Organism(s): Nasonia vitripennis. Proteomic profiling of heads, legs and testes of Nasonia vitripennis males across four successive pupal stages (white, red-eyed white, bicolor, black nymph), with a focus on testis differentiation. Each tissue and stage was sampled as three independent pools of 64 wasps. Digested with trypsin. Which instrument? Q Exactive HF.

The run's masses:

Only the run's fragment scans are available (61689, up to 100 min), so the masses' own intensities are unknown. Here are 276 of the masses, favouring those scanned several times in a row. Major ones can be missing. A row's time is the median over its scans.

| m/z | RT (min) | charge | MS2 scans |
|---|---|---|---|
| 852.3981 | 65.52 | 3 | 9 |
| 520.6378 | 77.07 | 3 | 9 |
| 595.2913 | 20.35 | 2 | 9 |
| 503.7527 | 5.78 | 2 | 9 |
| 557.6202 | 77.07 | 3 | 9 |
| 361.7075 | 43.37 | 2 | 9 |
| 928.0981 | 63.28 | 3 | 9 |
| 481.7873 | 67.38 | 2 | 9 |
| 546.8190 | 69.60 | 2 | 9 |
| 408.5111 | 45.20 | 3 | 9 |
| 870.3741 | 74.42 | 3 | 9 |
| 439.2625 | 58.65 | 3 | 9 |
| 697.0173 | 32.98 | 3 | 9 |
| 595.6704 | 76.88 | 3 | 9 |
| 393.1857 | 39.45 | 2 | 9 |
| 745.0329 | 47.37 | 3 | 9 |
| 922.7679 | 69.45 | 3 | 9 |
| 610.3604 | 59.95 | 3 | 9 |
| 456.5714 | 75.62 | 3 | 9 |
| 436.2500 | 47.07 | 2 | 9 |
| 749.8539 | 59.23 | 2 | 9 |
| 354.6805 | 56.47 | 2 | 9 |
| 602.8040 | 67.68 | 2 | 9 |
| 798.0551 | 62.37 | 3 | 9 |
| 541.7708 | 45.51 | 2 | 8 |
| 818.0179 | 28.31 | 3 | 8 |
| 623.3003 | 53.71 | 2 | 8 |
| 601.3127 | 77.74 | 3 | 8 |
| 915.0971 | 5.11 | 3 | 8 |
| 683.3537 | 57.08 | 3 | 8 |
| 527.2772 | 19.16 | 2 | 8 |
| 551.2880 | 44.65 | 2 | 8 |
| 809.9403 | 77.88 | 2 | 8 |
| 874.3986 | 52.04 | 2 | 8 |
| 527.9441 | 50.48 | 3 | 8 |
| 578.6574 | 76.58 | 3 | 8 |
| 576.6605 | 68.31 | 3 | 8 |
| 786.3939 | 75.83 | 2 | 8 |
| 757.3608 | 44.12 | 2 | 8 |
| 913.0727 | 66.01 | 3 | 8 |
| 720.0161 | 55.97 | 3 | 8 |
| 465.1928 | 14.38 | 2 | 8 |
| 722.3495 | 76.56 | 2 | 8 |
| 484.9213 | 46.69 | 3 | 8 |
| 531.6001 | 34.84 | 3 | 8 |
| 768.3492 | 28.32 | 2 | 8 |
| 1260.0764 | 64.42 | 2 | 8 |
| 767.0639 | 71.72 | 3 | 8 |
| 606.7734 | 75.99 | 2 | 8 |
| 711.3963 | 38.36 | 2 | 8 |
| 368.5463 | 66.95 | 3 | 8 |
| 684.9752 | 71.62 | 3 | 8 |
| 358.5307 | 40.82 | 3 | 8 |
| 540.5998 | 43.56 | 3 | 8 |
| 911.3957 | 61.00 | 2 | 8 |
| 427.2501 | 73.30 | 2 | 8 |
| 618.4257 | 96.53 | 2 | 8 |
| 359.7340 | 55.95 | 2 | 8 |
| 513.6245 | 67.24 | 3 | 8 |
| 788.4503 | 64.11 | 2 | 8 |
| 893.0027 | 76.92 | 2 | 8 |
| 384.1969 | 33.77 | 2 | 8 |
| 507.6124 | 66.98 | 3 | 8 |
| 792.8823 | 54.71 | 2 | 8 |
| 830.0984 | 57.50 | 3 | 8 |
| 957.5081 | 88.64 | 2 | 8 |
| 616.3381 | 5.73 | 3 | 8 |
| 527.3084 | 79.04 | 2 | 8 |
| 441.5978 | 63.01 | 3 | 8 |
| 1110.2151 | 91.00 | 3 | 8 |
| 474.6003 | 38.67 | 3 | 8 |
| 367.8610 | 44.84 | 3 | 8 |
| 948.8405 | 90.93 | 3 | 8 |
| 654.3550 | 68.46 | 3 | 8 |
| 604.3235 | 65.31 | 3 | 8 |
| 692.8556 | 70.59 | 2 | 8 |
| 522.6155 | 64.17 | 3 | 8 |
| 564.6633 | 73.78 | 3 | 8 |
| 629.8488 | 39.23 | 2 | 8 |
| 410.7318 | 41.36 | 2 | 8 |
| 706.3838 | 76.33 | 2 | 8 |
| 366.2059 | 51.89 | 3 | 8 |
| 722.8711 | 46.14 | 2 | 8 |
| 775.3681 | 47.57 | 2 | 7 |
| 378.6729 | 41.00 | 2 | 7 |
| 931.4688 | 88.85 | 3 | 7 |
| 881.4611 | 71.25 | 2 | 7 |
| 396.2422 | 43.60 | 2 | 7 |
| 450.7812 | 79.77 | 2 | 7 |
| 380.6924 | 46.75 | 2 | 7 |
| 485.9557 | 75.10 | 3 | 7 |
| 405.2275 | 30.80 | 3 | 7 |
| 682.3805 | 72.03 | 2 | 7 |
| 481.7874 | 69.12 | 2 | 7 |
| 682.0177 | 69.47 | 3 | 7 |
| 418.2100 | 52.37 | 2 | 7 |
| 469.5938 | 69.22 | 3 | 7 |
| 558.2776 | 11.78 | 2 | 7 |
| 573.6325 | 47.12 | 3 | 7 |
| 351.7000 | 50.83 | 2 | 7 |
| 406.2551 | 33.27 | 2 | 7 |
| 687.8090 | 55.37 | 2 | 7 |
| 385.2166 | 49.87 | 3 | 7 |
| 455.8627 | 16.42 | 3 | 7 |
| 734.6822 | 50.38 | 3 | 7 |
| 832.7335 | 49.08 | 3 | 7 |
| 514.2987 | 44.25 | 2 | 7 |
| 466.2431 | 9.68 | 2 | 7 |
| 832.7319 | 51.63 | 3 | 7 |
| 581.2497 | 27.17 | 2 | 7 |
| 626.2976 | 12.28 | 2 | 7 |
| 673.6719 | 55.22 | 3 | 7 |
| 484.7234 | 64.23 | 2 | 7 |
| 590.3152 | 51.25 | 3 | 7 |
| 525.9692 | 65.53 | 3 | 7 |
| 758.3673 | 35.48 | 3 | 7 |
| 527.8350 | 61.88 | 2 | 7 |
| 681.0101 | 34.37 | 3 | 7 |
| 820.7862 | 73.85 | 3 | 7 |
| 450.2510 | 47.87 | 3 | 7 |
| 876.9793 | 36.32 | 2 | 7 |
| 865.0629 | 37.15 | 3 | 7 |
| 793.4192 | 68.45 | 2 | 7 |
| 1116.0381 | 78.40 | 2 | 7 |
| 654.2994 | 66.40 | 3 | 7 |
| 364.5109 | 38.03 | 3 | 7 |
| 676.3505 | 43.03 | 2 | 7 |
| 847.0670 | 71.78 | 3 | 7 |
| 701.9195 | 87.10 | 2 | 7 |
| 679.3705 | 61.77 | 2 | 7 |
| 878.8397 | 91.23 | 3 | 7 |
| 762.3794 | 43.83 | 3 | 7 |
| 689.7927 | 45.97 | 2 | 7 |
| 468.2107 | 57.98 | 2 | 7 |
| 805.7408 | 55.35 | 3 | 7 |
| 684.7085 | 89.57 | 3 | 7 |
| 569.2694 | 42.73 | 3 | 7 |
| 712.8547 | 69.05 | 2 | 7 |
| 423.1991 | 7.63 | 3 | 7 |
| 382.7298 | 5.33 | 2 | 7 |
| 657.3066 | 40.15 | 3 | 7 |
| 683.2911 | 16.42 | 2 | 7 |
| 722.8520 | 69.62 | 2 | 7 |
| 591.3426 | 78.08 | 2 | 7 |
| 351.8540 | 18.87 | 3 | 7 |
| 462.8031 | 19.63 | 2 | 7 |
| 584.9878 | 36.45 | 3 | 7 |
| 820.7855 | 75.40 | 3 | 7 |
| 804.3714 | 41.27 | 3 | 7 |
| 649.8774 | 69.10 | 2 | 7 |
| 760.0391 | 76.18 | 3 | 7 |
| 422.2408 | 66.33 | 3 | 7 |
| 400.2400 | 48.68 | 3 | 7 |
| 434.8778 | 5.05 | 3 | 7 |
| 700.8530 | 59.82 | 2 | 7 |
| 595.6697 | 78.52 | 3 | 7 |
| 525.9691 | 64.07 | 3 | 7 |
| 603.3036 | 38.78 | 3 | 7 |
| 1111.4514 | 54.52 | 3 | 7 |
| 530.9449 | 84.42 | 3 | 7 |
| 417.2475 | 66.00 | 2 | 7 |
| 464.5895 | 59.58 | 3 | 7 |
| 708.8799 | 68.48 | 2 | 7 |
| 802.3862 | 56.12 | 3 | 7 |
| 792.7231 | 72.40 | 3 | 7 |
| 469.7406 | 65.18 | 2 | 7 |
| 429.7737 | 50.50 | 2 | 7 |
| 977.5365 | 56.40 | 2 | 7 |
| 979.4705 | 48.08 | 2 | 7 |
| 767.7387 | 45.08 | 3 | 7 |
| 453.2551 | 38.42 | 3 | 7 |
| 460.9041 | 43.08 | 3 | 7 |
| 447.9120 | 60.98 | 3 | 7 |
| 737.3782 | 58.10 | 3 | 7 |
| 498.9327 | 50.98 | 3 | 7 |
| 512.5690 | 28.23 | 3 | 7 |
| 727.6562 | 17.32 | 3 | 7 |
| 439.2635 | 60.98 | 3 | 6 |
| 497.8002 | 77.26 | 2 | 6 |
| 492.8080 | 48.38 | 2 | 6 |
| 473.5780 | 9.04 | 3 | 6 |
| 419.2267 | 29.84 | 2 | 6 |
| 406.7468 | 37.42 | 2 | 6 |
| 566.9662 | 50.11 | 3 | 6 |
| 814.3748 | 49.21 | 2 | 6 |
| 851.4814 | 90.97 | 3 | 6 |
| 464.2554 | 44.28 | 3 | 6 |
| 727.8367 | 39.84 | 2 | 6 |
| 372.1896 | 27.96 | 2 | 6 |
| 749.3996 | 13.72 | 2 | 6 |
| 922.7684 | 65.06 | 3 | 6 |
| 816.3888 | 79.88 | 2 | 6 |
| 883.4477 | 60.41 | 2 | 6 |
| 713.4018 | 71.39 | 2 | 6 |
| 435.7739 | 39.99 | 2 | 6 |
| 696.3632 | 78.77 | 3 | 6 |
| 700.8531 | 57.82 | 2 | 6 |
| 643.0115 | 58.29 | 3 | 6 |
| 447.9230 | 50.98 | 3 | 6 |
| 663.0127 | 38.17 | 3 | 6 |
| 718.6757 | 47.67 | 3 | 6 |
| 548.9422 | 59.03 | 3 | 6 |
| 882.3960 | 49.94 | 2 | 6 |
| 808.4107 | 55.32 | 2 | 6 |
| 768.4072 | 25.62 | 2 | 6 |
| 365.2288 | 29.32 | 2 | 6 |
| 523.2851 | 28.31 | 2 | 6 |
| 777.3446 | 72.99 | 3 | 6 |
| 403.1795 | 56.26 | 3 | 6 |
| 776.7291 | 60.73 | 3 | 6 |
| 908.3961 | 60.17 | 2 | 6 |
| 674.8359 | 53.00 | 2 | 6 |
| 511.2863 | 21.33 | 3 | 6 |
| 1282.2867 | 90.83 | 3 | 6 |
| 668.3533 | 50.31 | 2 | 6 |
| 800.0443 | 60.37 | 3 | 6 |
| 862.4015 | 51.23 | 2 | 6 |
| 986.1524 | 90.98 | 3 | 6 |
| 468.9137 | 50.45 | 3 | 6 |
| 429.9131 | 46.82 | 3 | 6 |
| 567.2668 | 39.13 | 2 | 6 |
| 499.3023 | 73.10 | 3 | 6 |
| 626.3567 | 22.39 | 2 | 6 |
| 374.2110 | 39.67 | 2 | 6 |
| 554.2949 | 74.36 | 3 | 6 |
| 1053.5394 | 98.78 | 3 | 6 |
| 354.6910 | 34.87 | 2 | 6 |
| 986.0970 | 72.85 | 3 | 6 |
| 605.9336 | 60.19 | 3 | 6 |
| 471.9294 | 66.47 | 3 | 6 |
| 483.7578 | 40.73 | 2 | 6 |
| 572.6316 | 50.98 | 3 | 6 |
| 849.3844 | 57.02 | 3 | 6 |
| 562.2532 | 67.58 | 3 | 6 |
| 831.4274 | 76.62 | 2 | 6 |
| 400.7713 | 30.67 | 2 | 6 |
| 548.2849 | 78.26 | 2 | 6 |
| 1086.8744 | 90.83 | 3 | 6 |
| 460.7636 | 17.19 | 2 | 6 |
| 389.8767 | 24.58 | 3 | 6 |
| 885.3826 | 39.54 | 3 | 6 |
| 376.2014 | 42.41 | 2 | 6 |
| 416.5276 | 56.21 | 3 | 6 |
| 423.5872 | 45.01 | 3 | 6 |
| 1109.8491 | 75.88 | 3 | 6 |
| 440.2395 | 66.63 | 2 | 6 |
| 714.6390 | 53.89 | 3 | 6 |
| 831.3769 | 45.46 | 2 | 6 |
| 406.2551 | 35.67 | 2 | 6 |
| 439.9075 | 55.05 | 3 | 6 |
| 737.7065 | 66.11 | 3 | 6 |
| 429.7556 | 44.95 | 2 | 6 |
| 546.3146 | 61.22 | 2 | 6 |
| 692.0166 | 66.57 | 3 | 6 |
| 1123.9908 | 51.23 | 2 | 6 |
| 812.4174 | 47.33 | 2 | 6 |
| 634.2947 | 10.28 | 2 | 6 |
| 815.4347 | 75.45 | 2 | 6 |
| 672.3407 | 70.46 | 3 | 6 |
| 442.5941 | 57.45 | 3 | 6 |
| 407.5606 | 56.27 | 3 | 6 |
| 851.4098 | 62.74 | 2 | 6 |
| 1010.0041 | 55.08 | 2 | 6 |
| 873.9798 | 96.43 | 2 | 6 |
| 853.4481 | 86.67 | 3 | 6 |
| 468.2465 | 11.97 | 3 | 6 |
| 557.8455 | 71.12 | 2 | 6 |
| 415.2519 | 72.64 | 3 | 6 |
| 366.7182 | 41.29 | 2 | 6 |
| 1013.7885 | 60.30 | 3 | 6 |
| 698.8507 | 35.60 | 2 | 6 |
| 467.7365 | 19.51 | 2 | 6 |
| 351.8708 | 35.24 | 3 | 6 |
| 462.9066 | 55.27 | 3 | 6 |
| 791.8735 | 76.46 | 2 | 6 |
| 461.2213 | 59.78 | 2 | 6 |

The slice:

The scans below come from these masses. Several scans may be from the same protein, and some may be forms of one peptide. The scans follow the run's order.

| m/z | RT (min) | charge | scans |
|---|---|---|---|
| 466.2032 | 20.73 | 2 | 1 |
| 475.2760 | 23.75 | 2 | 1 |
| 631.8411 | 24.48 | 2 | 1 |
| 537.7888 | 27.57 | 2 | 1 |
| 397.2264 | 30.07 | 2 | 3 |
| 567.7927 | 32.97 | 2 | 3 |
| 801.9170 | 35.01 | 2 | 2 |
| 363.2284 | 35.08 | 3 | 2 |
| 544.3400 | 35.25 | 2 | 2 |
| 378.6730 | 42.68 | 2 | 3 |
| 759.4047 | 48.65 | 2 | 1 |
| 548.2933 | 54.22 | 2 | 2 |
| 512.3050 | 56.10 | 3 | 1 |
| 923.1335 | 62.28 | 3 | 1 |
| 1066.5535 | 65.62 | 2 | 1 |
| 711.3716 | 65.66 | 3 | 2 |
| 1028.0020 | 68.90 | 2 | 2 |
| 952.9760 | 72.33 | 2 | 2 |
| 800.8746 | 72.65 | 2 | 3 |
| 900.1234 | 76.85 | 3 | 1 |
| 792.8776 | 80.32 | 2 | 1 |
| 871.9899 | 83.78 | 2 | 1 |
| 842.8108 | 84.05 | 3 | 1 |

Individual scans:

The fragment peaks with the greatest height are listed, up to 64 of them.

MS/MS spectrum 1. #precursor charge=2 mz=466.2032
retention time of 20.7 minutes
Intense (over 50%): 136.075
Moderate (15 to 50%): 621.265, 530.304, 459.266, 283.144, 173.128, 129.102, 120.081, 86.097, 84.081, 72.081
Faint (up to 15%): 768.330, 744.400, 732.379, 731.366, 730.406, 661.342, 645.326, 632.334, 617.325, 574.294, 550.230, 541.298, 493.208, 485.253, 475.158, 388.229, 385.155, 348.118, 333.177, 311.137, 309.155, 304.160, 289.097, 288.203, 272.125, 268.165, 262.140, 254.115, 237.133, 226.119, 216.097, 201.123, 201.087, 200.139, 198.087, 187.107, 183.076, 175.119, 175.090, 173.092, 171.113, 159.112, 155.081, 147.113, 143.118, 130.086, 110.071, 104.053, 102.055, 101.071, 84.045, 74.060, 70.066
Leading candidate: YFAGC(cam)ADK
Confidence: 0.99
Also possible: none found
Source protein: Aldehyde dehydrogenase domain-containing protein (100119724, A0A7M7QAD0)
Annotation: 84.081 -> Imm-K-NH3, 120.081 -> Imm-F, 129.102 -> y1-H2O, 130.086 -> y1-NH3, 136.075 -> Imm-Y, 147.113 -> y1, 262.140 -> y2, 283.144 -> a2, 289.097 -> internal-AGC(cam), 311.137 -> b2, 333.177 -> y3, 493.208 -> y4, 550.230 -> y5, 621.265 -> y6, 768.330 -> y7

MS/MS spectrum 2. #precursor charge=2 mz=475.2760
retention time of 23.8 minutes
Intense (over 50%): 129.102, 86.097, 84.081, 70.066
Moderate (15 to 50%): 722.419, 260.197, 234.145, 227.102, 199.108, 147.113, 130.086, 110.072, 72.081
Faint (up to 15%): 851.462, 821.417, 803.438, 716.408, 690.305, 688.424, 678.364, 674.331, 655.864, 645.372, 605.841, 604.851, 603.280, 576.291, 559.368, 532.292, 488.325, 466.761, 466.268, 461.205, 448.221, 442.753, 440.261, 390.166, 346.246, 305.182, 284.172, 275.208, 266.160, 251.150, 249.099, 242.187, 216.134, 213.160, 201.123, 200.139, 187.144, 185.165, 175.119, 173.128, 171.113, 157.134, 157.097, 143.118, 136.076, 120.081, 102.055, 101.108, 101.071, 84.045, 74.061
Leading candidate: RFVEIASK
Confidence: 0.99
Also possible: none found
Source protein: Aldehyde dehydrogenase domain-containing protein (100119724, A0A7M7QAD0)
Annotation: 72.081 -> Imm-V, 84.045 -> Imm-E-H2O, 84.081 -> Imm-K-NH3, 86.097 -> Imm-L/I, 101.108 -> Imm-K, 102.055 -> Imm-E, 120.081 -> Imm-F, 129.102 -> y1-H2O, 130.086 -> y1-NH3, 147.113 -> y1, 201.123 -> y4-NH3++, 216.134 -> y2-H2O, 234.145 -> y2, 305.182 -> y3, 466.268 -> parent-H2O++, 466.761 -> parent-NH3++, 532.292 -> b4, 645.372 -> b5, 716.408 -> b6, 803.438 -> b7

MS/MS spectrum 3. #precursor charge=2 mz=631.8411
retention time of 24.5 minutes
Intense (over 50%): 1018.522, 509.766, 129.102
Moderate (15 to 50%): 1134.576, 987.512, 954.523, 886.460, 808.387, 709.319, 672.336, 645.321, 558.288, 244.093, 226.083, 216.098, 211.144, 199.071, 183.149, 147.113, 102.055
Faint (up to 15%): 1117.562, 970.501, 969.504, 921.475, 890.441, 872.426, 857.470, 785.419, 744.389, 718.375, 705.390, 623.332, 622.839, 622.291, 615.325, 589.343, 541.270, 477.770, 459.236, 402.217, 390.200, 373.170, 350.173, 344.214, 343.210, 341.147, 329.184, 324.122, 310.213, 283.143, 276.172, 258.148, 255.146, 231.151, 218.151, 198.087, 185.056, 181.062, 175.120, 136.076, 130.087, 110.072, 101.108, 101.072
Leading candidate: KFTTINPANEK
Confidence: 0.99
Also possible: none found
Source protein: Aldehyde dehydrogenase domain-containing protein (100119724, A0A7M7QAD0)
Annotation: 101.108 -> a1, 102.055 -> Imm-E, 129.102 -> y1-H2O, 130.087 -> y1-NH3, 147.113 -> y1, 258.148 -> y2-H2O, 276.172 -> b2, 329.184 -> internal-TIN, 350.173 -> internal-FTT, 373.170 -> y3-NH3, 390.200 -> y3, 541.270 -> y5-NH3, 558.288 -> y5, 622.839 -> parent-H2O++, 623.332 -> parent-NH3++, 672.336 -> y6, 705.390 -> b6, 785.419 -> y7, 886.460 -> y8, 969.504 -> b9-H2O, 970.501 -> b9-NH3, 987.512 -> b9, 1117.562 -> y10-NH3, 1134.576 -> y10

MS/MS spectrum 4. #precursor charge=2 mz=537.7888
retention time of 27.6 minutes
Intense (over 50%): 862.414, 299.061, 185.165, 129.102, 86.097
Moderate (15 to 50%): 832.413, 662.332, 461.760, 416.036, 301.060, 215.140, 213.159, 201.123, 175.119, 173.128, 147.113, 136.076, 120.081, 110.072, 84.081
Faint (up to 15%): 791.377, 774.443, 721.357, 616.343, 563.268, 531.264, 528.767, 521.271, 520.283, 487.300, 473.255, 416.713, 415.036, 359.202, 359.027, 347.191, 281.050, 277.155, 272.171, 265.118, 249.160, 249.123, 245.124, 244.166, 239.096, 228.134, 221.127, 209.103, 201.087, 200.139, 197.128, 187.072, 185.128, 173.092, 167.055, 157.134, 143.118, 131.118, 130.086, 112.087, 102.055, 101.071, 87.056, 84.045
Leading candidate: VIAEVSEAEK
Confidence: 0.99
Also possible: none found
Source protein: Aldehyde dehydrogenase domain-containing protein (100119724, A0A7M7QAD0)
Annotation: 84.045 -> Imm-E-H2O, 84.081 -> Imm-K-NH3, 86.097 -> Imm-L/I, 102.055 -> Imm-E, 129.102 -> y1-H2O, 130.086 -> y1-NH3, 147.113 -> y1, 185.165 -> a2, 213.159 -> b2, 347.191 -> y3, 563.268 -> y5, 662.332 -> y6, 791.377 -> y7, 862.414 -> y8

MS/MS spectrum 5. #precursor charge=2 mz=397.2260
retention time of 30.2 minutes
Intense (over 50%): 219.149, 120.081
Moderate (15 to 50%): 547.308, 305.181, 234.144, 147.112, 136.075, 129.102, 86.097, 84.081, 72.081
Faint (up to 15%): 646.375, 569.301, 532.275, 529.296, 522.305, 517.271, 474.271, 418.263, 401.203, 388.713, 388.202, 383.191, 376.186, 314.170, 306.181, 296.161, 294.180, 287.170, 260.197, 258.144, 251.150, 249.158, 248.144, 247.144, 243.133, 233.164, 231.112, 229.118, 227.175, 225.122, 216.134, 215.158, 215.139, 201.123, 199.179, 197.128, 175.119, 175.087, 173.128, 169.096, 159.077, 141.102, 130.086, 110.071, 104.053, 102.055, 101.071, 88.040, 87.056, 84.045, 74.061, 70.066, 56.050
Against scan 2, the neutral mass is about 156.10 Da lighter. Shared peaks include that scan's y1, y2 and y3. Shifted by that mass: that scan's b4 to 376.186 (b3 here).
Leading candidate: FVEIASK
Confidence: 0.99
Also possible: none found
Source protein: Aldehyde dehydrogenase domain-containing protein (100119724, A0A7M7QAD0)
Annotation: 72.081 -> Imm-V, 84.045 -> Imm-E-H2O, 84.081 -> Imm-K-NH3, 86.097 -> Imm-L/I, 102.055 -> Imm-E, 120.081 -> Imm-F, 129.102 -> y1-H2O, 130.086 -> y1-NH3, 147.112 -> y1, 159.077 -> internal-AS, 201.123 -> y4-NH3++, 215.139 -> internal-EI-CO, 216.134 -> y2-H2O, 219.149 -> a2, 225.122 -> internal-EI-H2O, 229.118 -> internal-VE, 234.144 -> y2, 243.133 -> internal-EI, 247.144 -> b2, 287.170 -> y3-H2O, 296.161 -> internal-EIA-H2O, 305.181 -> y3, 314.170 -> internal-EIA, 376.186 -> b3, 388.713 -> parent-NH3++, 401.203 -> internal-EIAS, 418.263 -> y4, 529.296 -> y5-H2O, 547.308 -> y5, 646.375 -> y6

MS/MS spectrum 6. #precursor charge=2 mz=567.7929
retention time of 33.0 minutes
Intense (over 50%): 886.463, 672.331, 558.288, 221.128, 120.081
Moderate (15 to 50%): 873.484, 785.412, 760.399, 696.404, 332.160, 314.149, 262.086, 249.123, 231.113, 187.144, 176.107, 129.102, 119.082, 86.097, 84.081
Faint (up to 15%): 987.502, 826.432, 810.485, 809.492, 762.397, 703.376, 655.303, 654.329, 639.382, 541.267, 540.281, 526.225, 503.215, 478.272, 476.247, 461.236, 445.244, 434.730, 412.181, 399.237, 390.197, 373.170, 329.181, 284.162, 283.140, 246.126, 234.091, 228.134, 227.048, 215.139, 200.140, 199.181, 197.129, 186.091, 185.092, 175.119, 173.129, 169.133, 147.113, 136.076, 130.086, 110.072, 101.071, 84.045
Compared with scan 3, this peptide measures about 128.10 Da lighter. Recurring here: that scan's y1, y3, y5, y6, y7 and y8.
Leading candidate: FTTINPANEK
Confidence: 0.99
Also possible: none found
Source protein: Aldehyde dehydrogenase domain-containing protein (100119724, A0A7M7QAD0)
Annotation: 84.045 -> Imm-E-H2O, 84.081 -> Imm-K-NH3, 86.097 -> Imm-L/I, 120.081 -> Imm-F, 129.102 -> y1-H2O, 130.086 -> y1-NH3, 147.113 -> y1, 187.144 -> internal-TI-CO, 197.129 -> internal-TI-H2O, 200.140 -> internal-IN-CO, 215.139 -> internal-TI, 221.128 -> a2, 228.134 -> internal-IN, 231.113 -> b2-H2O, 249.123 -> b2, 283.140 -> internal-NPA, 329.181 -> internal-TIN, 332.160 -> b3-H2O, 373.170 -> y3-NH3, 390.197 -> y3, 412.181 -> internal-PANE, 434.730 -> y8-H2O++, 445.244 -> b4-H2O, 461.236 -> y4, 540.281 -> y5-H2O, 558.288 -> y5, 655.303 -> y6-NH3, 672.331 -> y6, 785.412 -> y7, 886.463 -> y8, 987.502 -> y9

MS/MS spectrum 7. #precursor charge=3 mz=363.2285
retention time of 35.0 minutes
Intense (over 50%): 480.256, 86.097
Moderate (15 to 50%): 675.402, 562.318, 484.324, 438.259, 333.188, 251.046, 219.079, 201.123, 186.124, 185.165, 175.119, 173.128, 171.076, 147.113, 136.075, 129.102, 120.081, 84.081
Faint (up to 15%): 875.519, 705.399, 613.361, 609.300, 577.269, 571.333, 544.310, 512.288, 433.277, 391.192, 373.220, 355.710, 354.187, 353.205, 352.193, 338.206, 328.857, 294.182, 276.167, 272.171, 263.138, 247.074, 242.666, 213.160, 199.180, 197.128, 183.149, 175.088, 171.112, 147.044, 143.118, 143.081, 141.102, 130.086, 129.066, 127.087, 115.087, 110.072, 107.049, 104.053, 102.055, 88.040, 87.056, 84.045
Leading candidate: VLSLIETGKK
Confidence: 0.99
Also possible: none found
Source protein: Aldehyde dehydrogenase domain-containing protein (100119724, A0A7M7QAD0)
Annotation: 84.045 -> Imm-E-H2O, 84.081 -> Imm-K-NH3, 86.097 -> Imm-L/I, 102.055 -> Imm-E, 129.102 -> y1-H2O, 130.086 -> y1-NH3, 147.113 -> y1, 185.165 -> a2, 213.160 -> b2, 338.206 -> y6++, 433.277 -> y4, 438.259 -> y8++, 544.310 -> y5-H2O, 562.318 -> y5, 675.402 -> y6, 875.519 -> y8

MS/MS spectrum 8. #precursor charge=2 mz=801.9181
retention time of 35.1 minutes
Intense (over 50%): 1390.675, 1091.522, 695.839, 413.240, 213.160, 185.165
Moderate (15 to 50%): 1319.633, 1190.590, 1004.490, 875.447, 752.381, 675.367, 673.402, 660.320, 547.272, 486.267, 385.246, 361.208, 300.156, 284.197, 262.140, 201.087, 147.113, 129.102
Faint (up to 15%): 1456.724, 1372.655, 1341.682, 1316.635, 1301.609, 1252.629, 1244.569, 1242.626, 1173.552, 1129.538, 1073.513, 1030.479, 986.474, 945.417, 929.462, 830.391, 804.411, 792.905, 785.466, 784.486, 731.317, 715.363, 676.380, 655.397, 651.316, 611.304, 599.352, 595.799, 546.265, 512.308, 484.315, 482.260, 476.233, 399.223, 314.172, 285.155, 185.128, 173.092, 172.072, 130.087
Compared with scan 4, this peptide measures about 528.26 Da heavier. Recurring here: that scan's b2 and y1. Moved by the same mass: scan 4's y3 to 875.447 (y8 here), y5 to 1091.522 (y10 here), y6 to 1190.590 (y11 here), y7 to 1319.633 (y12 here), y8 to 1390.675 (y13 here).
Leading candidate: VIAEVSEAEKADVDK
Confidence: 0.99
Also possible: none found
Source protein: Aldehyde dehydrogenase domain-containing protein (100119724, A0A7M7QAD0)
Annotation: 129.102 -> y1-H2O, 130.087 -> y1-NH3, 147.113 -> y1, 173.092 -> internal-AE-CO, 185.128 -> internal-IA, 185.165 -> a2, 201.087 -> internal-AE, 213.160 -> b2, 262.140 -> y2, 284.197 -> b3, 300.156 -> internal-AEV, 314.172 -> internal-IAE, 361.208 -> y3, 385.246 -> a4, 413.240 -> b4, 476.233 -> y4, 484.315 -> a5, 512.308 -> b5, 546.265 -> y10++, 547.272 -> y5, 595.799 -> y11++, 651.316 -> y12-H2O++, 660.320 -> y12++, 675.367 -> y6, 695.839 -> y13++, 752.381 -> y14++, 792.905 -> parent-H2O++, 804.411 -> y7, 875.447 -> y8, 986.474 -> y9-H2O, 1004.490 -> y9, 1073.513 -> y10-H2O, 1091.522 -> y10, 1190.590 -> y11, 1242.626 -> b12, 1319.633 -> y12, 1341.682 -> b13, 1372.655 -> y13-H2O, 1390.675 -> y13, 1456.724 -> b14

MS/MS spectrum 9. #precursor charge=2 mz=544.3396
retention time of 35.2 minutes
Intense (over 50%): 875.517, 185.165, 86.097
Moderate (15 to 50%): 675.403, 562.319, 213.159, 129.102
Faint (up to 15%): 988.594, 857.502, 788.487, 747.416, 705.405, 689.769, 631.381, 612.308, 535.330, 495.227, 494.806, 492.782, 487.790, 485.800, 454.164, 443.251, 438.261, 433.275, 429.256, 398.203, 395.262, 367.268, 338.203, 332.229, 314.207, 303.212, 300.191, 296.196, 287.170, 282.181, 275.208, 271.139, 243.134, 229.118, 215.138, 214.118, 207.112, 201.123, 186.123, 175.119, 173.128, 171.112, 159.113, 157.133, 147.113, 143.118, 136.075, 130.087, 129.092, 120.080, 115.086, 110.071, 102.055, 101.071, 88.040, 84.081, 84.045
Same neutral mass as scan 7, in a different charge state and at about the same time. Recurring here: scan 7's b2, y1, y4, y5, y6, y6++, y8 and y8++.
Leading candidate: VLSLIETGKK
Confidence: 0.99
Also possible: none found
Source protein: Aldehyde dehydrogenase domain-containing protein (100119724, A0A7M7QAD0)
Annotation: 84.045 -> Imm-E-H2O, 84.081 -> Imm-K-NH3, 86.097 -> Imm-L/I, 102.055 -> Imm-E, 129.102 -> y1-H2O, 130.087 -> y1-NH3, 147.113 -> y1, 173.128 -> internal-LS-CO, 185.165 -> a2, 186.123 -> internal-GK, 201.123 -> internal-LS, 213.159 -> b2, 215.138 -> internal-IE-CO, 243.134 -> internal-IE, 275.208 -> y2, 282.181 -> b3-H2O, 287.170 -> internal-TGK, 296.196 -> internal-LSL-H2O, 300.191 -> b3, 314.207 -> internal-LSL, 332.229 -> y3, 338.203 -> y6++, 395.262 -> b4-H2O, 429.256 -> y8-H2O++, 433.275 -> y4, 438.261 -> y8++, 443.251 -> internal-SLIE, 485.800 -> y9-H2O++, 494.806 -> y9++, 535.330 -> parent-H2O++, 562.319 -> y5, 675.403 -> y6, 788.487 -> y7, 857.502 -> y8-H2O, 875.517 -> y8, 988.594 -> y9

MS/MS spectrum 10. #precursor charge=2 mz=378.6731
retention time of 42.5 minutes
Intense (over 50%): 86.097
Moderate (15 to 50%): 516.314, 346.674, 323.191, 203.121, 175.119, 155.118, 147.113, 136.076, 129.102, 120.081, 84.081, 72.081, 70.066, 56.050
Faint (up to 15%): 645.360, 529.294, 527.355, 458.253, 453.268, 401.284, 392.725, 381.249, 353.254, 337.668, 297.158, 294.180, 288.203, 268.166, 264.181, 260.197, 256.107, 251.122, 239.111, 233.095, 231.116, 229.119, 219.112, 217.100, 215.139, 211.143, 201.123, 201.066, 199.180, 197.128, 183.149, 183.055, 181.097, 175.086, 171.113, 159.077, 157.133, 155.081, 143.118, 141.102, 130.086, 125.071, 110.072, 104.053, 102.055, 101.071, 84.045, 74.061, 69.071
Leading candidate: unidentified

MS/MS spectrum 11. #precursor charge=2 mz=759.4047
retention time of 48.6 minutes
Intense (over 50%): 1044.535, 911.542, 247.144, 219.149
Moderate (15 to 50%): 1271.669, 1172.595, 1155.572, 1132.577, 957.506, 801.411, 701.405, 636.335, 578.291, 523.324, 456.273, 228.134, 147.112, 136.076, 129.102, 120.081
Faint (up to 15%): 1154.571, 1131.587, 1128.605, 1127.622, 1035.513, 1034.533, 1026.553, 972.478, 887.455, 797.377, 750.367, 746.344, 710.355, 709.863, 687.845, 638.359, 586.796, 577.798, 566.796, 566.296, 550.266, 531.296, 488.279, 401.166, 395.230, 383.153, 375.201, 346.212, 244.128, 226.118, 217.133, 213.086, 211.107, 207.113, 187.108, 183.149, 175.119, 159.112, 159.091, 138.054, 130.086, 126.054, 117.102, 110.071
Leading candidate: VFVQSGVYDKFTK
Confidence: 0.99
Also possible: none found
Source protein: Aldehyde dehydrogenase domain-containing protein (100119724, A0A7M7QAD0)
Annotation: 120.081 -> Imm-F, 129.102 -> y1-H2O, 130.086 -> y1-NH3, 136.076 -> Imm-Y, 147.112 -> y1, 219.149 -> a2, 228.134 -> internal-VQ, 244.128 -> internal-DK, 247.144 -> b2, 346.212 -> b3, 375.201 -> internal-FVQ, 395.230 -> y3, 523.324 -> y4, 577.798 -> y10-H2O++, 578.291 -> y10-NH3++, 586.796 -> y10++, 636.335 -> y11++, 638.359 -> y5, 709.863 -> y12++, 801.411 -> y6, 957.506 -> y8, 1044.535 -> y9, 1154.571 -> y10-H2O, 1155.572 -> y10-NH3, 1172.595 -> y10, 1271.669 -> y11

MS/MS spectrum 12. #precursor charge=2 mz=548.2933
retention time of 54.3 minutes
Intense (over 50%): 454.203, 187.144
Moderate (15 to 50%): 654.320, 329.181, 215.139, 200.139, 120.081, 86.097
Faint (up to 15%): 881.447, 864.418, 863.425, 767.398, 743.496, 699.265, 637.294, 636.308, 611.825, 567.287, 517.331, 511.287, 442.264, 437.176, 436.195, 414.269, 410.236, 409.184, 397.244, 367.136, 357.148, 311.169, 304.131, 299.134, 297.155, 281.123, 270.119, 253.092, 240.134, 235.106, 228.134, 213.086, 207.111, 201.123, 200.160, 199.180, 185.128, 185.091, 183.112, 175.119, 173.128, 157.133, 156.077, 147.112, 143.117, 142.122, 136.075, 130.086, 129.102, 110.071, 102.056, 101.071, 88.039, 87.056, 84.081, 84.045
Leading candidate: TINISLPSNH
Confidence: 0.99
Also possible: none found
Source protein: Aldehyde dehydrogenase domain-containing protein (100119724, A0A7M7QAD0)
Annotation: 86.097 -> Imm-L/I, 87.056 -> Imm-N, 110.071 -> Imm-H, 156.077 -> y1, 173.128 -> internal-IS-CO, 183.112 -> internal-IS-H2O, 185.091 -> internal-PS, 187.144 -> a2, 200.139 -> internal-IN-CO, 201.123 -> internal-IS, 215.139 -> b2, 228.134 -> internal-IN, 253.092 -> y2-NH3, 270.119 -> y2, 281.123 -> internal-PSN-H2O, 299.134 -> internal-PSN, 311.169 -> b3-H2O, 329.181 -> b3, 357.148 -> y3, 414.269 -> a4, 436.195 -> y4-H2O, 437.176 -> y4-NH3, 442.264 -> b4, 454.203 -> y4, 511.287 -> b5-H2O, 567.287 -> y5, 636.308 -> y6-H2O, 637.294 -> y6-NH3, 654.320 -> y6, 767.398 -> y7, 864.418 -> y8-NH3, 881.447 -> y8

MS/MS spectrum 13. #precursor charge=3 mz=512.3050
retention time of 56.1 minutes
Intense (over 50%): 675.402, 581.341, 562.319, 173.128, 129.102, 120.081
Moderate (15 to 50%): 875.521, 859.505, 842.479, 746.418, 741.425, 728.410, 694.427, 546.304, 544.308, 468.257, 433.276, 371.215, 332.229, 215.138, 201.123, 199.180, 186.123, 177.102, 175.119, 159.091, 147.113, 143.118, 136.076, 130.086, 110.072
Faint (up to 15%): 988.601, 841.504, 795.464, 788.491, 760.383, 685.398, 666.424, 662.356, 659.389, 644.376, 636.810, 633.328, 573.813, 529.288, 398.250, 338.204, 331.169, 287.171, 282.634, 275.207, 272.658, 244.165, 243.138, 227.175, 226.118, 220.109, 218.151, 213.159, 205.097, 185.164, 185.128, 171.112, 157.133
Leading candidate: GFNKVLSLIETGKK at M+1
Confidence: 0.99
Also possible: none found
Source protein: Aldehyde dehydrogenase domain-containing protein (100119724, A0A7M7QAD0)
Annotation: 120.081 -> Imm-F, 129.102 -> y1-H2O, 130.086 -> y1-NH3, 147.113 -> y1, 173.128 -> internal-LS-CO, 177.102 -> a2, 185.164 -> internal-VL-CO, 186.123 -> internal-GK, 199.180 -> internal-LI-CO, 201.123 -> internal-LS, 205.097 -> b2, 213.159 -> internal-VL, 227.175 -> internal-LI, 272.658 -> y5-H2O++, 275.207 -> y2, 287.171 -> internal-TGK, 332.229 -> y3, 338.204 -> y6++, 433.276 -> y4, 544.308 -> y5-H2O, 546.304 -> b5, 562.319 -> y5, 659.389 -> b6, 675.402 -> y6, 685.398 -> b13-H2O++, 728.410 -> b7-H2O, 746.418 -> b7, 788.491 -> y7, 842.479 -> b8-NH3, 859.505 -> b8, 875.521 -> y8, 988.601 -> y9

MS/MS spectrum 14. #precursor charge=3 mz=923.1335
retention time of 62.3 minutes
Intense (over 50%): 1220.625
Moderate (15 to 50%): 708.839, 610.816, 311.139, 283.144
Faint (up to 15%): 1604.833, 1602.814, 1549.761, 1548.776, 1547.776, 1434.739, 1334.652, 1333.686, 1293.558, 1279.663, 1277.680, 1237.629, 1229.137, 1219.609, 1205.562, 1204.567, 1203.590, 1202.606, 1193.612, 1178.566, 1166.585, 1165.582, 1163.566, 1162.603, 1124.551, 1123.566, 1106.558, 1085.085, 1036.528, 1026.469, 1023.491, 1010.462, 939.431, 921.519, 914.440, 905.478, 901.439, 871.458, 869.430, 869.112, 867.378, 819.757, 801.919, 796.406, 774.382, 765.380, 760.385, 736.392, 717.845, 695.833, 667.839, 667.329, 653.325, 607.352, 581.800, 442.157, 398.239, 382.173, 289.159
Leading candidate: YFAGC(cam)ADKIHGLTIPSDGKEFALTR
Confidence: 0.99
Also possible: none found
Source protein: Aldehyde dehydrogenase domain-containing protein (100119724, A0A7M7QAD0)
Annotation: 283.144 -> a2, 311.139 -> b2, 382.173 -> b3, 607.352 -> y5, 610.816 -> y11++, 667.329 -> b12++, 708.839 -> b13-H2O++, 717.845 -> b13++, 736.392 -> y6, 765.380 -> b14-H2O++, 774.382 -> b14++, 819.757 -> y23+++, 871.458 -> y16++, 921.519 -> y8, 1026.469 -> b9, 1036.528 -> y9, 1085.085 -> y20++, 1106.558 -> y10-NH3, 1123.566 -> y10, 1193.612 -> y22++, 1202.606 -> y11-H2O, 1203.590 -> y11-NH3, 1220.625 -> y11, 1229.137 -> y23++, 1237.629 -> b23-H2O++, 1333.686 -> y12, 1434.739 -> y13, 1547.776 -> b14, 1548.776 -> b14 13C, 1604.833 -> y15

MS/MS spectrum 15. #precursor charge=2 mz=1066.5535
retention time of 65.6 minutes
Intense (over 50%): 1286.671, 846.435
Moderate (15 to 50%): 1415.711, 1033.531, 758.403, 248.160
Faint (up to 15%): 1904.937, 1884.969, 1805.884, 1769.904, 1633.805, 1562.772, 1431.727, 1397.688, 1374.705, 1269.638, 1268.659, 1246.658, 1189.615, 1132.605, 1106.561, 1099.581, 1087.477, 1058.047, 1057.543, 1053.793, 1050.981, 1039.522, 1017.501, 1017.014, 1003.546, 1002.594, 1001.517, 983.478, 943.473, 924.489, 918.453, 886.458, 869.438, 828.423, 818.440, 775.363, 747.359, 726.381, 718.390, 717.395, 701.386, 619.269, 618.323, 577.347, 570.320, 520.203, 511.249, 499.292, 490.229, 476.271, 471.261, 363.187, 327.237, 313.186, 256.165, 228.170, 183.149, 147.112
Leading candidate: VKVGDAFEPGVFQGPQIDTK
Confidence: 0.99
Also possible: none found
Source protein: Aldehyde dehydrogenase domain-containing protein (100119724, A0A7M7QAD0)
Annotation: 147.112 -> y1, 228.170 -> b2, 248.160 -> y2, 327.237 -> b3, 363.187 -> y3, 476.271 -> y4, 499.292 -> b5, 570.320 -> b6, 701.386 -> y6, 717.395 -> b7, 758.403 -> y7, 818.440 -> a8, 828.423 -> b8-H2O, 846.435 -> b8, 869.438 -> y8-NH3, 886.458 -> y8, 943.473 -> b9, 983.478 -> b10-NH3, 1017.014 -> y19++, 1033.531 -> y9, 1057.543 -> parent-H2O++, 1058.047 -> parent-NH3++, 1099.581 -> b11, 1132.605 -> y10, 1189.615 -> y11, 1246.658 -> b12, 1268.659 -> y12-H2O, 1269.638 -> y12-NH3, 1286.671 -> y12, 1374.705 -> b13, 1397.688 -> y13-H2O, 1415.711 -> y13, 1431.727 -> b14, 1562.772 -> y14, 1633.805 -> y15, 1769.904 -> b17, 1805.884 -> y17, 1884.969 -> b18, 1904.937 -> y18

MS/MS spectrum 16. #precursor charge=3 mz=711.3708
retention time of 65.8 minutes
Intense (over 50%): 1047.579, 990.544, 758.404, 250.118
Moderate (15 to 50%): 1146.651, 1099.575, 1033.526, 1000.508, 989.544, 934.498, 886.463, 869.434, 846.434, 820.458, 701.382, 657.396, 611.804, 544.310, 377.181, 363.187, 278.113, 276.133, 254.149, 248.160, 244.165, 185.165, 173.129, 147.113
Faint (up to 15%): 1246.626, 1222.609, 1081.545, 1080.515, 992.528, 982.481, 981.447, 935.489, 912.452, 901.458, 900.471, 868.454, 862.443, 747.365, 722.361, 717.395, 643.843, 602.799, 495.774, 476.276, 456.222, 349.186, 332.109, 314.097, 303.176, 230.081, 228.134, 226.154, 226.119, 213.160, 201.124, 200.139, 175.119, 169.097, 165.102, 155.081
The same neutral mass as scan 15, at another charge and at about the same time. The peaks in common include that scan's b11, y1, y2, y3, y6, y7, y8 and y9.
Leading candidate: VKVGDAFEPGVFQGPQIDTK
Confidence: 0.99
Also possible: none found
Source protein: Aldehyde dehydrogenase domain-containing protein (100119724, A0A7M7QAD0)
Annotation: 147.113 -> y1, 248.160 -> y2, 254.149 -> internal-PGV, 363.187 -> y3, 643.843 -> y12++, 701.382 -> y6, 717.395 -> b7, 758.404 -> y7, 846.434 -> b8, 868.454 -> y8-H2O, 869.434 -> y8-NH3, 886.463 -> y8, 1000.508 -> b10, 1033.526 -> y9, 1099.575 -> b11

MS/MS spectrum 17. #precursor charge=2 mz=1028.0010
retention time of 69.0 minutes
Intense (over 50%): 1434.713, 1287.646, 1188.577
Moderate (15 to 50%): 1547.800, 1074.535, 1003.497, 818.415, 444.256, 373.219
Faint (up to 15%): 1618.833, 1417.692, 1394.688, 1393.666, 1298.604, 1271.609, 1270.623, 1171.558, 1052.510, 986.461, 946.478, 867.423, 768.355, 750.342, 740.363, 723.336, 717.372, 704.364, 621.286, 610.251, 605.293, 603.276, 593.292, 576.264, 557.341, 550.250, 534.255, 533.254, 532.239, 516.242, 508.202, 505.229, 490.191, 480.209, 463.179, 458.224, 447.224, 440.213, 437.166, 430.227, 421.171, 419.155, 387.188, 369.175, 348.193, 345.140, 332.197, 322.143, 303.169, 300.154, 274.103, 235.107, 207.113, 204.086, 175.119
Leading candidate: YASDALFVNAGQTC(cam)IAPTR
Confidence: 0.99
Also possible: none found
Source protein: Aldehyde dehydrogenase domain-containing protein (100119724, A0A7M7QAD0)
Annotation: 175.119 -> y1, 207.113 -> a2, 235.107 -> b2, 274.103 -> internal-ASD, 300.154 -> internal-DAL, 332.197 -> internal-ALF, 345.140 -> internal-ASDA, 373.219 -> y3, 387.188 -> internal-SDAL, 419.155 -> b4-H2O, 437.166 -> b4, 444.256 -> y4, 447.224 -> internal-DALF, 480.209 -> a5, 490.191 -> b5-H2O, 508.202 -> b5, 557.341 -> y5, 593.292 -> a6, 603.276 -> b6-H2O, 621.286 -> b6, 717.372 -> y6, 740.363 -> a7, 750.342 -> b7-H2O, 768.355 -> b7, 818.415 -> y7, 867.423 -> b8, 946.478 -> y8, 1003.497 -> y9, 1052.510 -> b10, 1074.535 -> y10, 1171.558 -> y11-NH3, 1188.577 -> y11, 1270.623 -> y12-NH3, 1287.646 -> y12, 1417.692 -> y13-NH3, 1434.713 -> y13, 1547.800 -> y14, 1618.833 -> y15

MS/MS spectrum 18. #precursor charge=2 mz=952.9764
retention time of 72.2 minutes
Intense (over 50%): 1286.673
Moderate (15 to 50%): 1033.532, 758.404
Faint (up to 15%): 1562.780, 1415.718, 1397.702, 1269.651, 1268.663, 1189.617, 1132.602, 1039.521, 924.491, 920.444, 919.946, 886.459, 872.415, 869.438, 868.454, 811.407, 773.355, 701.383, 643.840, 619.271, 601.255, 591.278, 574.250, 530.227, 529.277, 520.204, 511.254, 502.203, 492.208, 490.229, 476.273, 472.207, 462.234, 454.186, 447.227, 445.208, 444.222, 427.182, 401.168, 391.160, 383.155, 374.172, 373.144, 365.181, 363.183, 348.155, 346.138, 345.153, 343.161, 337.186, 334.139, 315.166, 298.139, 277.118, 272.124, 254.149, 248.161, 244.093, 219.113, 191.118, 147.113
Compared with scan 16, the neutral mass is about 227.15 Da lighter. Recurring here: scan 16's y1, y2, y3, y6, y7, y8, y9 and y12++. Moved by the same mass: that scan's b8 to 619.271 (b6 here), b11 to 872.415 (b9 here).
Leading candidate: VGDAFEPGVFQGPQIDTK
Confidence: 0.99
Also possible: none found
Source protein: Aldehyde dehydrogenase domain-containing protein (100119724, A0A7M7QAD0)
Annotation: 147.113 -> y1, 191.118 -> internal-AF-CO, 219.113 -> internal-AF, 244.093 -> internal-GDA, 248.161 -> y2, 254.149 -> internal-PGV, 272.124 -> b3, 277.118 -> internal-FE, 315.166 -> a4, 334.139 -> internal-DAF, 343.161 -> b4, 348.155 -> internal-AFE, 363.183 -> y3, 374.172 -> internal-FEP, 391.160 -> internal-GDAF, 445.208 -> internal-AFEP, 462.234 -> a5, 476.273 -> y4, 490.229 -> b5, 529.277 -> internal-PGVFQ, 591.278 -> a6, 619.271 -> b6, 643.840 -> y12++, 701.383 -> y6, 758.404 -> y7, 868.454 -> y8-H2O, 869.438 -> y8-NH3, 872.415 -> b9, 886.459 -> y8, 1033.532 -> y9, 1132.602 -> y10, 1189.617 -> y11, 1268.663 -> y12-H2O, 1269.651 -> y12-NH3, 1286.673 -> y12, 1397.702 -> y13-H2O, 1415.718 -> y13, 1562.780 -> y14

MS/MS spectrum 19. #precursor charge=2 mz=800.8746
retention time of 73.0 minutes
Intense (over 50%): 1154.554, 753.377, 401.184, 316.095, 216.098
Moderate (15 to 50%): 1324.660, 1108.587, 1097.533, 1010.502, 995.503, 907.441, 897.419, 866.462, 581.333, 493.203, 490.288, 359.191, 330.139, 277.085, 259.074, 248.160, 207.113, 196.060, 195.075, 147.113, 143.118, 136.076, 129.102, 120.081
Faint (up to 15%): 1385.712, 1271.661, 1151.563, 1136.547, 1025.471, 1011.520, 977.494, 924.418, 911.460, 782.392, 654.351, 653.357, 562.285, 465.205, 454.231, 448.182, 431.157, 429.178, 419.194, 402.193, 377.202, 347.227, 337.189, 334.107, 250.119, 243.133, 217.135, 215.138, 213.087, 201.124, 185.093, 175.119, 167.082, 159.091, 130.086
Leading candidate: EM(ox)GIGSLDEYLETK
Confidence: 0.99
Also possible: none found
Source protein: Aldehyde dehydrogenase domain-containing protein (100119724, A0A7M7QAD0)
Annotation: 129.102 -> y1-H2O, 130.086 -> y1-NH3, 136.076 -> Imm-Y, 147.113 -> y1, 213.087 -> b2-CH4SO, 248.160 -> y2, 259.074 -> b2-H2O, 277.085 -> b2, 316.095 -> b3-H2O, 334.107 -> b3, 359.191 -> y3-H2O, 377.202 -> y3, 429.178 -> b4-H2O, 490.288 -> y4, 782.392 -> y6, 897.419 -> y7, 1010.502 -> y8, 1097.533 -> y9, 1136.547 -> y10-H2O, 1154.554 -> y10, 1324.660 -> y12

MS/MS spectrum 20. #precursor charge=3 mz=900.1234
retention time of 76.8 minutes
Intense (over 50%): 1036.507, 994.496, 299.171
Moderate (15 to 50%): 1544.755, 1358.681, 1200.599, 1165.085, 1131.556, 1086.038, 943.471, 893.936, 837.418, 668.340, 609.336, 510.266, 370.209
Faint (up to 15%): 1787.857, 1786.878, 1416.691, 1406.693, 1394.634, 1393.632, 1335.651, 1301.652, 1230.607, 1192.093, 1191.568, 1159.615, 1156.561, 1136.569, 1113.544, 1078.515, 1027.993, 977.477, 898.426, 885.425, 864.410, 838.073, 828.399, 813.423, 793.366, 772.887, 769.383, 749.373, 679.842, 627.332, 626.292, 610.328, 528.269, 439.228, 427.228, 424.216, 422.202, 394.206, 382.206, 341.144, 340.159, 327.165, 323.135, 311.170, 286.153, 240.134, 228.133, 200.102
Leading candidate: AVQAGTVWVNQWGAVHPQTPFGGYK
Confidence: 0.99
Also possible: none found
Source protein: Aldehyde dehydrogenase domain-containing protein (100119724, A0A7M7QAD0)
Annotation: 200.102 -> internal-QA, 228.133 -> internal-VQ, 286.153 -> y5++, 299.171 -> b3, 327.165 -> internal-PQT, 370.209 -> b4, 424.216 -> y4, 427.228 -> b5, 510.266 -> b6-H2O, 528.269 -> b6, 609.336 -> b7-H2O, 610.328 -> b7-NH3, 668.340 -> y6, 679.842 -> y13++, 769.383 -> y7, 772.887 -> y14++, 813.423 -> b8, 828.399 -> y15-NH3++, 885.425 -> y16-NH3++, 893.936 -> y16++, 943.471 -> y17++, 977.477 -> y9-NH3, 994.496 -> y9, 1027.993 -> y18-NH3++, 1036.507 -> y18++, 1086.038 -> y19++, 1113.544 -> y10-H2O, 1131.556 -> y10, 1136.569 -> y20++, 1156.561 -> y21-NH3++, 1165.085 -> y21++, 1192.093 -> y22-NH3++, 1200.599 -> y22++, 1230.607 -> y11, 1301.652 -> y12, 1358.681 -> y13, 1544.755 -> y14, 1786.878 -> y16

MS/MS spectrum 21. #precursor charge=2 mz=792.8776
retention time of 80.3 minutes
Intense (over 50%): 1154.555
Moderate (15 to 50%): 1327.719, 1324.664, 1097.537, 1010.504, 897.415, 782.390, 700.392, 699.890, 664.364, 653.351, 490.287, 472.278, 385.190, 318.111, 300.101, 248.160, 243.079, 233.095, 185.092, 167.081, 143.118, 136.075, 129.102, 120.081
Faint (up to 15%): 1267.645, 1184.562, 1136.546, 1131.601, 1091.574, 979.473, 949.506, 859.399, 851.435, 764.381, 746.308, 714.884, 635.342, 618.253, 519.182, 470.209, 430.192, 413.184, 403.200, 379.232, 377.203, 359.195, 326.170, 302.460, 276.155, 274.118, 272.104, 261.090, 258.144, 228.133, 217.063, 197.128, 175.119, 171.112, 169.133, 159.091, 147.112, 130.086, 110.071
Compared with scan 19, the neutral mass is about 15.99 Da lighter. The peaks in common include that scan's y3, y4, y6, y7, y8, y9, y10 and y12. Shifted by that mass: that scan's b2 to 261.090, b3 to 318.111.
Leading candidate: EMGIGSLDEYLETK
Confidence: 0.99
Also possible: none found
Source protein: Aldehyde dehydrogenase domain-containing protein (100119724, A0A7M7QAD0)
Annotation: 129.102 -> y1-H2O, 130.086 -> y1-NH3, 136.075 -> Imm-Y, 143.118 -> internal-GI-CO, 147.112 -> y1, 171.112 -> internal-GI, 228.133 -> internal-GIG, 233.095 -> a2, 243.079 -> b2-H2O, 248.160 -> y2, 258.144 -> internal-IGS, 261.090 -> b2, 300.101 -> b3-H2O, 318.111 -> b3, 359.195 -> y3-H2O, 377.203 -> y3, 413.184 -> b4-H2O, 470.209 -> b5-H2O, 472.278 -> y4-H2O, 490.287 -> y4, 635.342 -> y5-H2O, 653.351 -> y5, 764.381 -> y6-H2O, 782.390 -> y6, 897.415 -> y7, 1010.504 -> y8, 1097.537 -> y9, 1136.546 -> y10-H2O, 1154.555 -> y10, 1267.645 -> y11, 1324.664 -> y12

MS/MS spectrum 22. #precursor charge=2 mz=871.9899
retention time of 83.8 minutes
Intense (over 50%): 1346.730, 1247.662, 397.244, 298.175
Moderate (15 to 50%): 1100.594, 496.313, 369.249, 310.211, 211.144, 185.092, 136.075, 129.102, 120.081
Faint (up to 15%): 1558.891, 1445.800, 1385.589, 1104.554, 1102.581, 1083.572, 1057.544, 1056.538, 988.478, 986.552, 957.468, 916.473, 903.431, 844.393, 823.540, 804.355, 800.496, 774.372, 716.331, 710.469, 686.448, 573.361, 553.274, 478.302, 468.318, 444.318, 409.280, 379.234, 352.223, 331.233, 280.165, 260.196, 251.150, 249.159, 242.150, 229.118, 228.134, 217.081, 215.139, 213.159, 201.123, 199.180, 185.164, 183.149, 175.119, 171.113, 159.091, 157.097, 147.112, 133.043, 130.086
Leading candidate: SPLVVFNDANLELALK
Confidence: 0.99
Also possible: none found
Source protein: Aldehyde dehydrogenase domain-containing protein (100119724, A0A7M7QAD0)
Annotation: 120.081 -> Imm-F, 129.102 -> y1-H2O, 130.086 -> y1-NH3, 147.112 -> y1, 157.097 -> a2, 183.149 -> internal-PL-CO, 185.092 -> b2, 185.164 -> internal-LV-CO, 211.144 -> internal-PL, 213.159 -> internal-LV, 228.134 -> internal-NL, 260.196 -> y2, 280.165 -> b3-H2O, 298.175 -> b3, 310.211 -> internal-PLV, 331.233 -> y3, 369.249 -> a4, 379.234 -> b4-H2O, 397.244 -> b4, 409.280 -> internal-PLVV, 444.318 -> y4, 468.318 -> a5, 478.302 -> b5-H2O, 496.313 -> b5, 573.361 -> y5, 686.448 -> y6, 986.552 -> y9, 1083.572 -> y10-NH3, 1100.594 -> y10, 1247.662 -> y11, 1346.730 -> y12, 1445.800 -> y13, 1558.891 -> y14

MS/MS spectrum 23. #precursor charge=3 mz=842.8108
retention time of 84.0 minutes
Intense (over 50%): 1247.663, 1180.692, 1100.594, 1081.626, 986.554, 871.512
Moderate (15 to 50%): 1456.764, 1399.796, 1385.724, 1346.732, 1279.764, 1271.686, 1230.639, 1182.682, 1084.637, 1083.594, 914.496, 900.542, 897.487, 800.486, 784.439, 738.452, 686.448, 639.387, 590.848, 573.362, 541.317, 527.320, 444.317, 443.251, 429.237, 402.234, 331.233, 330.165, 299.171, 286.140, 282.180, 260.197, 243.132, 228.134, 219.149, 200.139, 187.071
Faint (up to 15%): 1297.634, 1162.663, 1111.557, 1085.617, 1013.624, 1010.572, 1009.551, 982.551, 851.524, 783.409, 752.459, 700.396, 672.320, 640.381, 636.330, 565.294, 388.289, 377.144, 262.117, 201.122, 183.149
Relative to scan 22, this peptide measures about 783.45 Da heavier. Recurring here: scan 22's y3, y4, y5, y6, y9, y10, y11 and y12. Shifted by that mass: scan 22's b3 to 1081.626 (b11 here), b4 to 1180.692 (b12 here), b5 to 1279.764 (b13 here).
Leading candidate: VSLELGGKSPLVVFNDANLELALK
Confidence: 0.99
Also possible: none found
Source protein: Aldehyde dehydrogenase domain-containing protein (100119724, A0A7M7QAD0)
Annotation: 200.139 -> internal-NL-CO, 201.122 -> internal-SL, 228.134 -> internal-NL, 243.132 -> internal-LE, 260.197 -> y2, 262.117 -> internal-FN, 282.180 -> b3-H2O, 299.171 -> internal-ANL, 330.165 -> internal-SLE, 331.233 -> y3, 377.144 -> internal-FND, 429.237 -> b4, 443.251 -> internal-SLEL, 444.317 -> y4, 541.317 -> b11++, 573.362 -> y5, 590.848 -> b12++, 640.381 -> b13++, 686.448 -> y6, 800.486 -> y7, 986.554 -> y9, 1081.626 -> b11, 1100.594 -> y10, 1180.692 -> b12, 1230.639 -> y11-NH3, 1247.663 -> y11, 1279.764 -> b13, 1346.732 -> y12
Probable second peptide in the scan: DAVSDLAIHFLDKIK, charge 2, m/z 842.97; its peaks: 187.071 -> b2, 286.140 -> b3, 388.289 -> y3, 672.320 -> b7, 1297.634 -> b12, 1399.796 -> y12

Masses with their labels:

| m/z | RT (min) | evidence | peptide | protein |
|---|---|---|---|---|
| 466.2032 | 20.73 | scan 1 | YFAGC(cam)ADK | Aldehyde dehydrogenase domain-containing protein (A0A7M7QAD0) |
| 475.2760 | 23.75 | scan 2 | RFVEIASK | Aldehyde dehydrogenase domain-containing protein (A0A7M7QAD0) |
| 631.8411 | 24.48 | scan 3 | KFTTINPANEK | Aldehyde dehydrogenase domain-containing protein (A0A7M7QAD0) |
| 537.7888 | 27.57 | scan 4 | VIAEVSEAEK | Aldehyde dehydrogenase domain-containing protein (A0A7M7QAD0) |
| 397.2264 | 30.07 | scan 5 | FVEIASK | Aldehyde dehydrogenase domain-containing protein (A0A7M7QAD0) |
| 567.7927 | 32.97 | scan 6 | FTTINPANEK | Aldehyde dehydrogenase domain-containing protein (A0A7M7QAD0) |
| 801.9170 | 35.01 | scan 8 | VIAEVSEAEKADVDK | Aldehyde dehydrogenase domain-containing protein (A0A7M7QAD0) |
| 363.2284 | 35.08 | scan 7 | VLSLIETGKK | Aldehyde dehydrogenase domain-containing protein (A0A7M7QAD0) |
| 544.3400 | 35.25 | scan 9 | VLSLIETGKK | Aldehyde dehydrogenase domain-containing protein (A0A7M7QAD0) |
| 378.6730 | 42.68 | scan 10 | unknown | - |
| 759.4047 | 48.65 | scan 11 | VFVQSGVYDKFTK | Aldehyde dehydrogenase domain-containing protein (A0A7M7QAD0) |
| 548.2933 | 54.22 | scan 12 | TINISLPSNH | Aldehyde dehydrogenase domain-containing protein (A0A7M7QAD0) |
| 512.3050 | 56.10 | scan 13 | GFNKVLSLIETGKK at M+1 | Aldehyde dehydrogenase domain-containing protein (A0A7M7QAD0) |
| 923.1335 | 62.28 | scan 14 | YFAGC(cam)ADKIHGLTIPSDGKEFALTR | Aldehyde dehydrogenase domain-containing protein (A0A7M7QAD0) |
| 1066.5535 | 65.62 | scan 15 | VKVGDAFEPGVFQGPQIDTK | Aldehyde dehydrogenase domain-containing protein (A0A7M7QAD0) |
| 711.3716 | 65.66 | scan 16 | VKVGDAFEPGVFQGPQIDTK | Aldehyde dehydrogenase domain-containing protein (A0A7M7QAD0) |
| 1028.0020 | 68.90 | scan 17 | YASDALFVNAGQTC(cam)IAPTR | Aldehyde dehydrogenase domain-containing protein (A0A7M7QAD0) |
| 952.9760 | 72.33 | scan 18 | VGDAFEPGVFQGPQIDTK | Aldehyde dehydrogenase domain-containing protein (A0A7M7QAD0) |
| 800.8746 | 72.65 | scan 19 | EM(ox)GIGSLDEYLETK | Aldehyde dehydrogenase domain-containing protein (A0A7M7QAD0) |
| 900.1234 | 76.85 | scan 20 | AVQAGTVWVNQWGAVHPQTPFGGYK | Aldehyde dehydrogenase domain-containing protein (A0A7M7QAD0) |
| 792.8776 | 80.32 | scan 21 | EMGIGSLDEYLETK | Aldehyde dehydrogenase domain-containing protein (A0A7M7QAD0) |
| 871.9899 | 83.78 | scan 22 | SPLVVFNDANLELALK | Aldehyde dehydrogenase domain-containing protein (A0A7M7QAD0) |
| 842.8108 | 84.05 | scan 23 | VSLELGGKSPLVVFNDANLELALK | Aldehyde dehydrogenase domain-containing protein (A0A7M7QAD0) |

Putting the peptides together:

- Scans 1, 2, 3, 4, 5, 6, 7, 8, 9, 11, 12, 13, 14, 15, 16, 17, 18, 19, 20, 21, 22 and 23: 19 peptides of Aldehyde dehydrogenase domain-containing protein (100119724, A0A7M7QAD0). These scans cover residues 32-57, 126-150, 260-357, 440-464 and 471-494 of its 494 residues.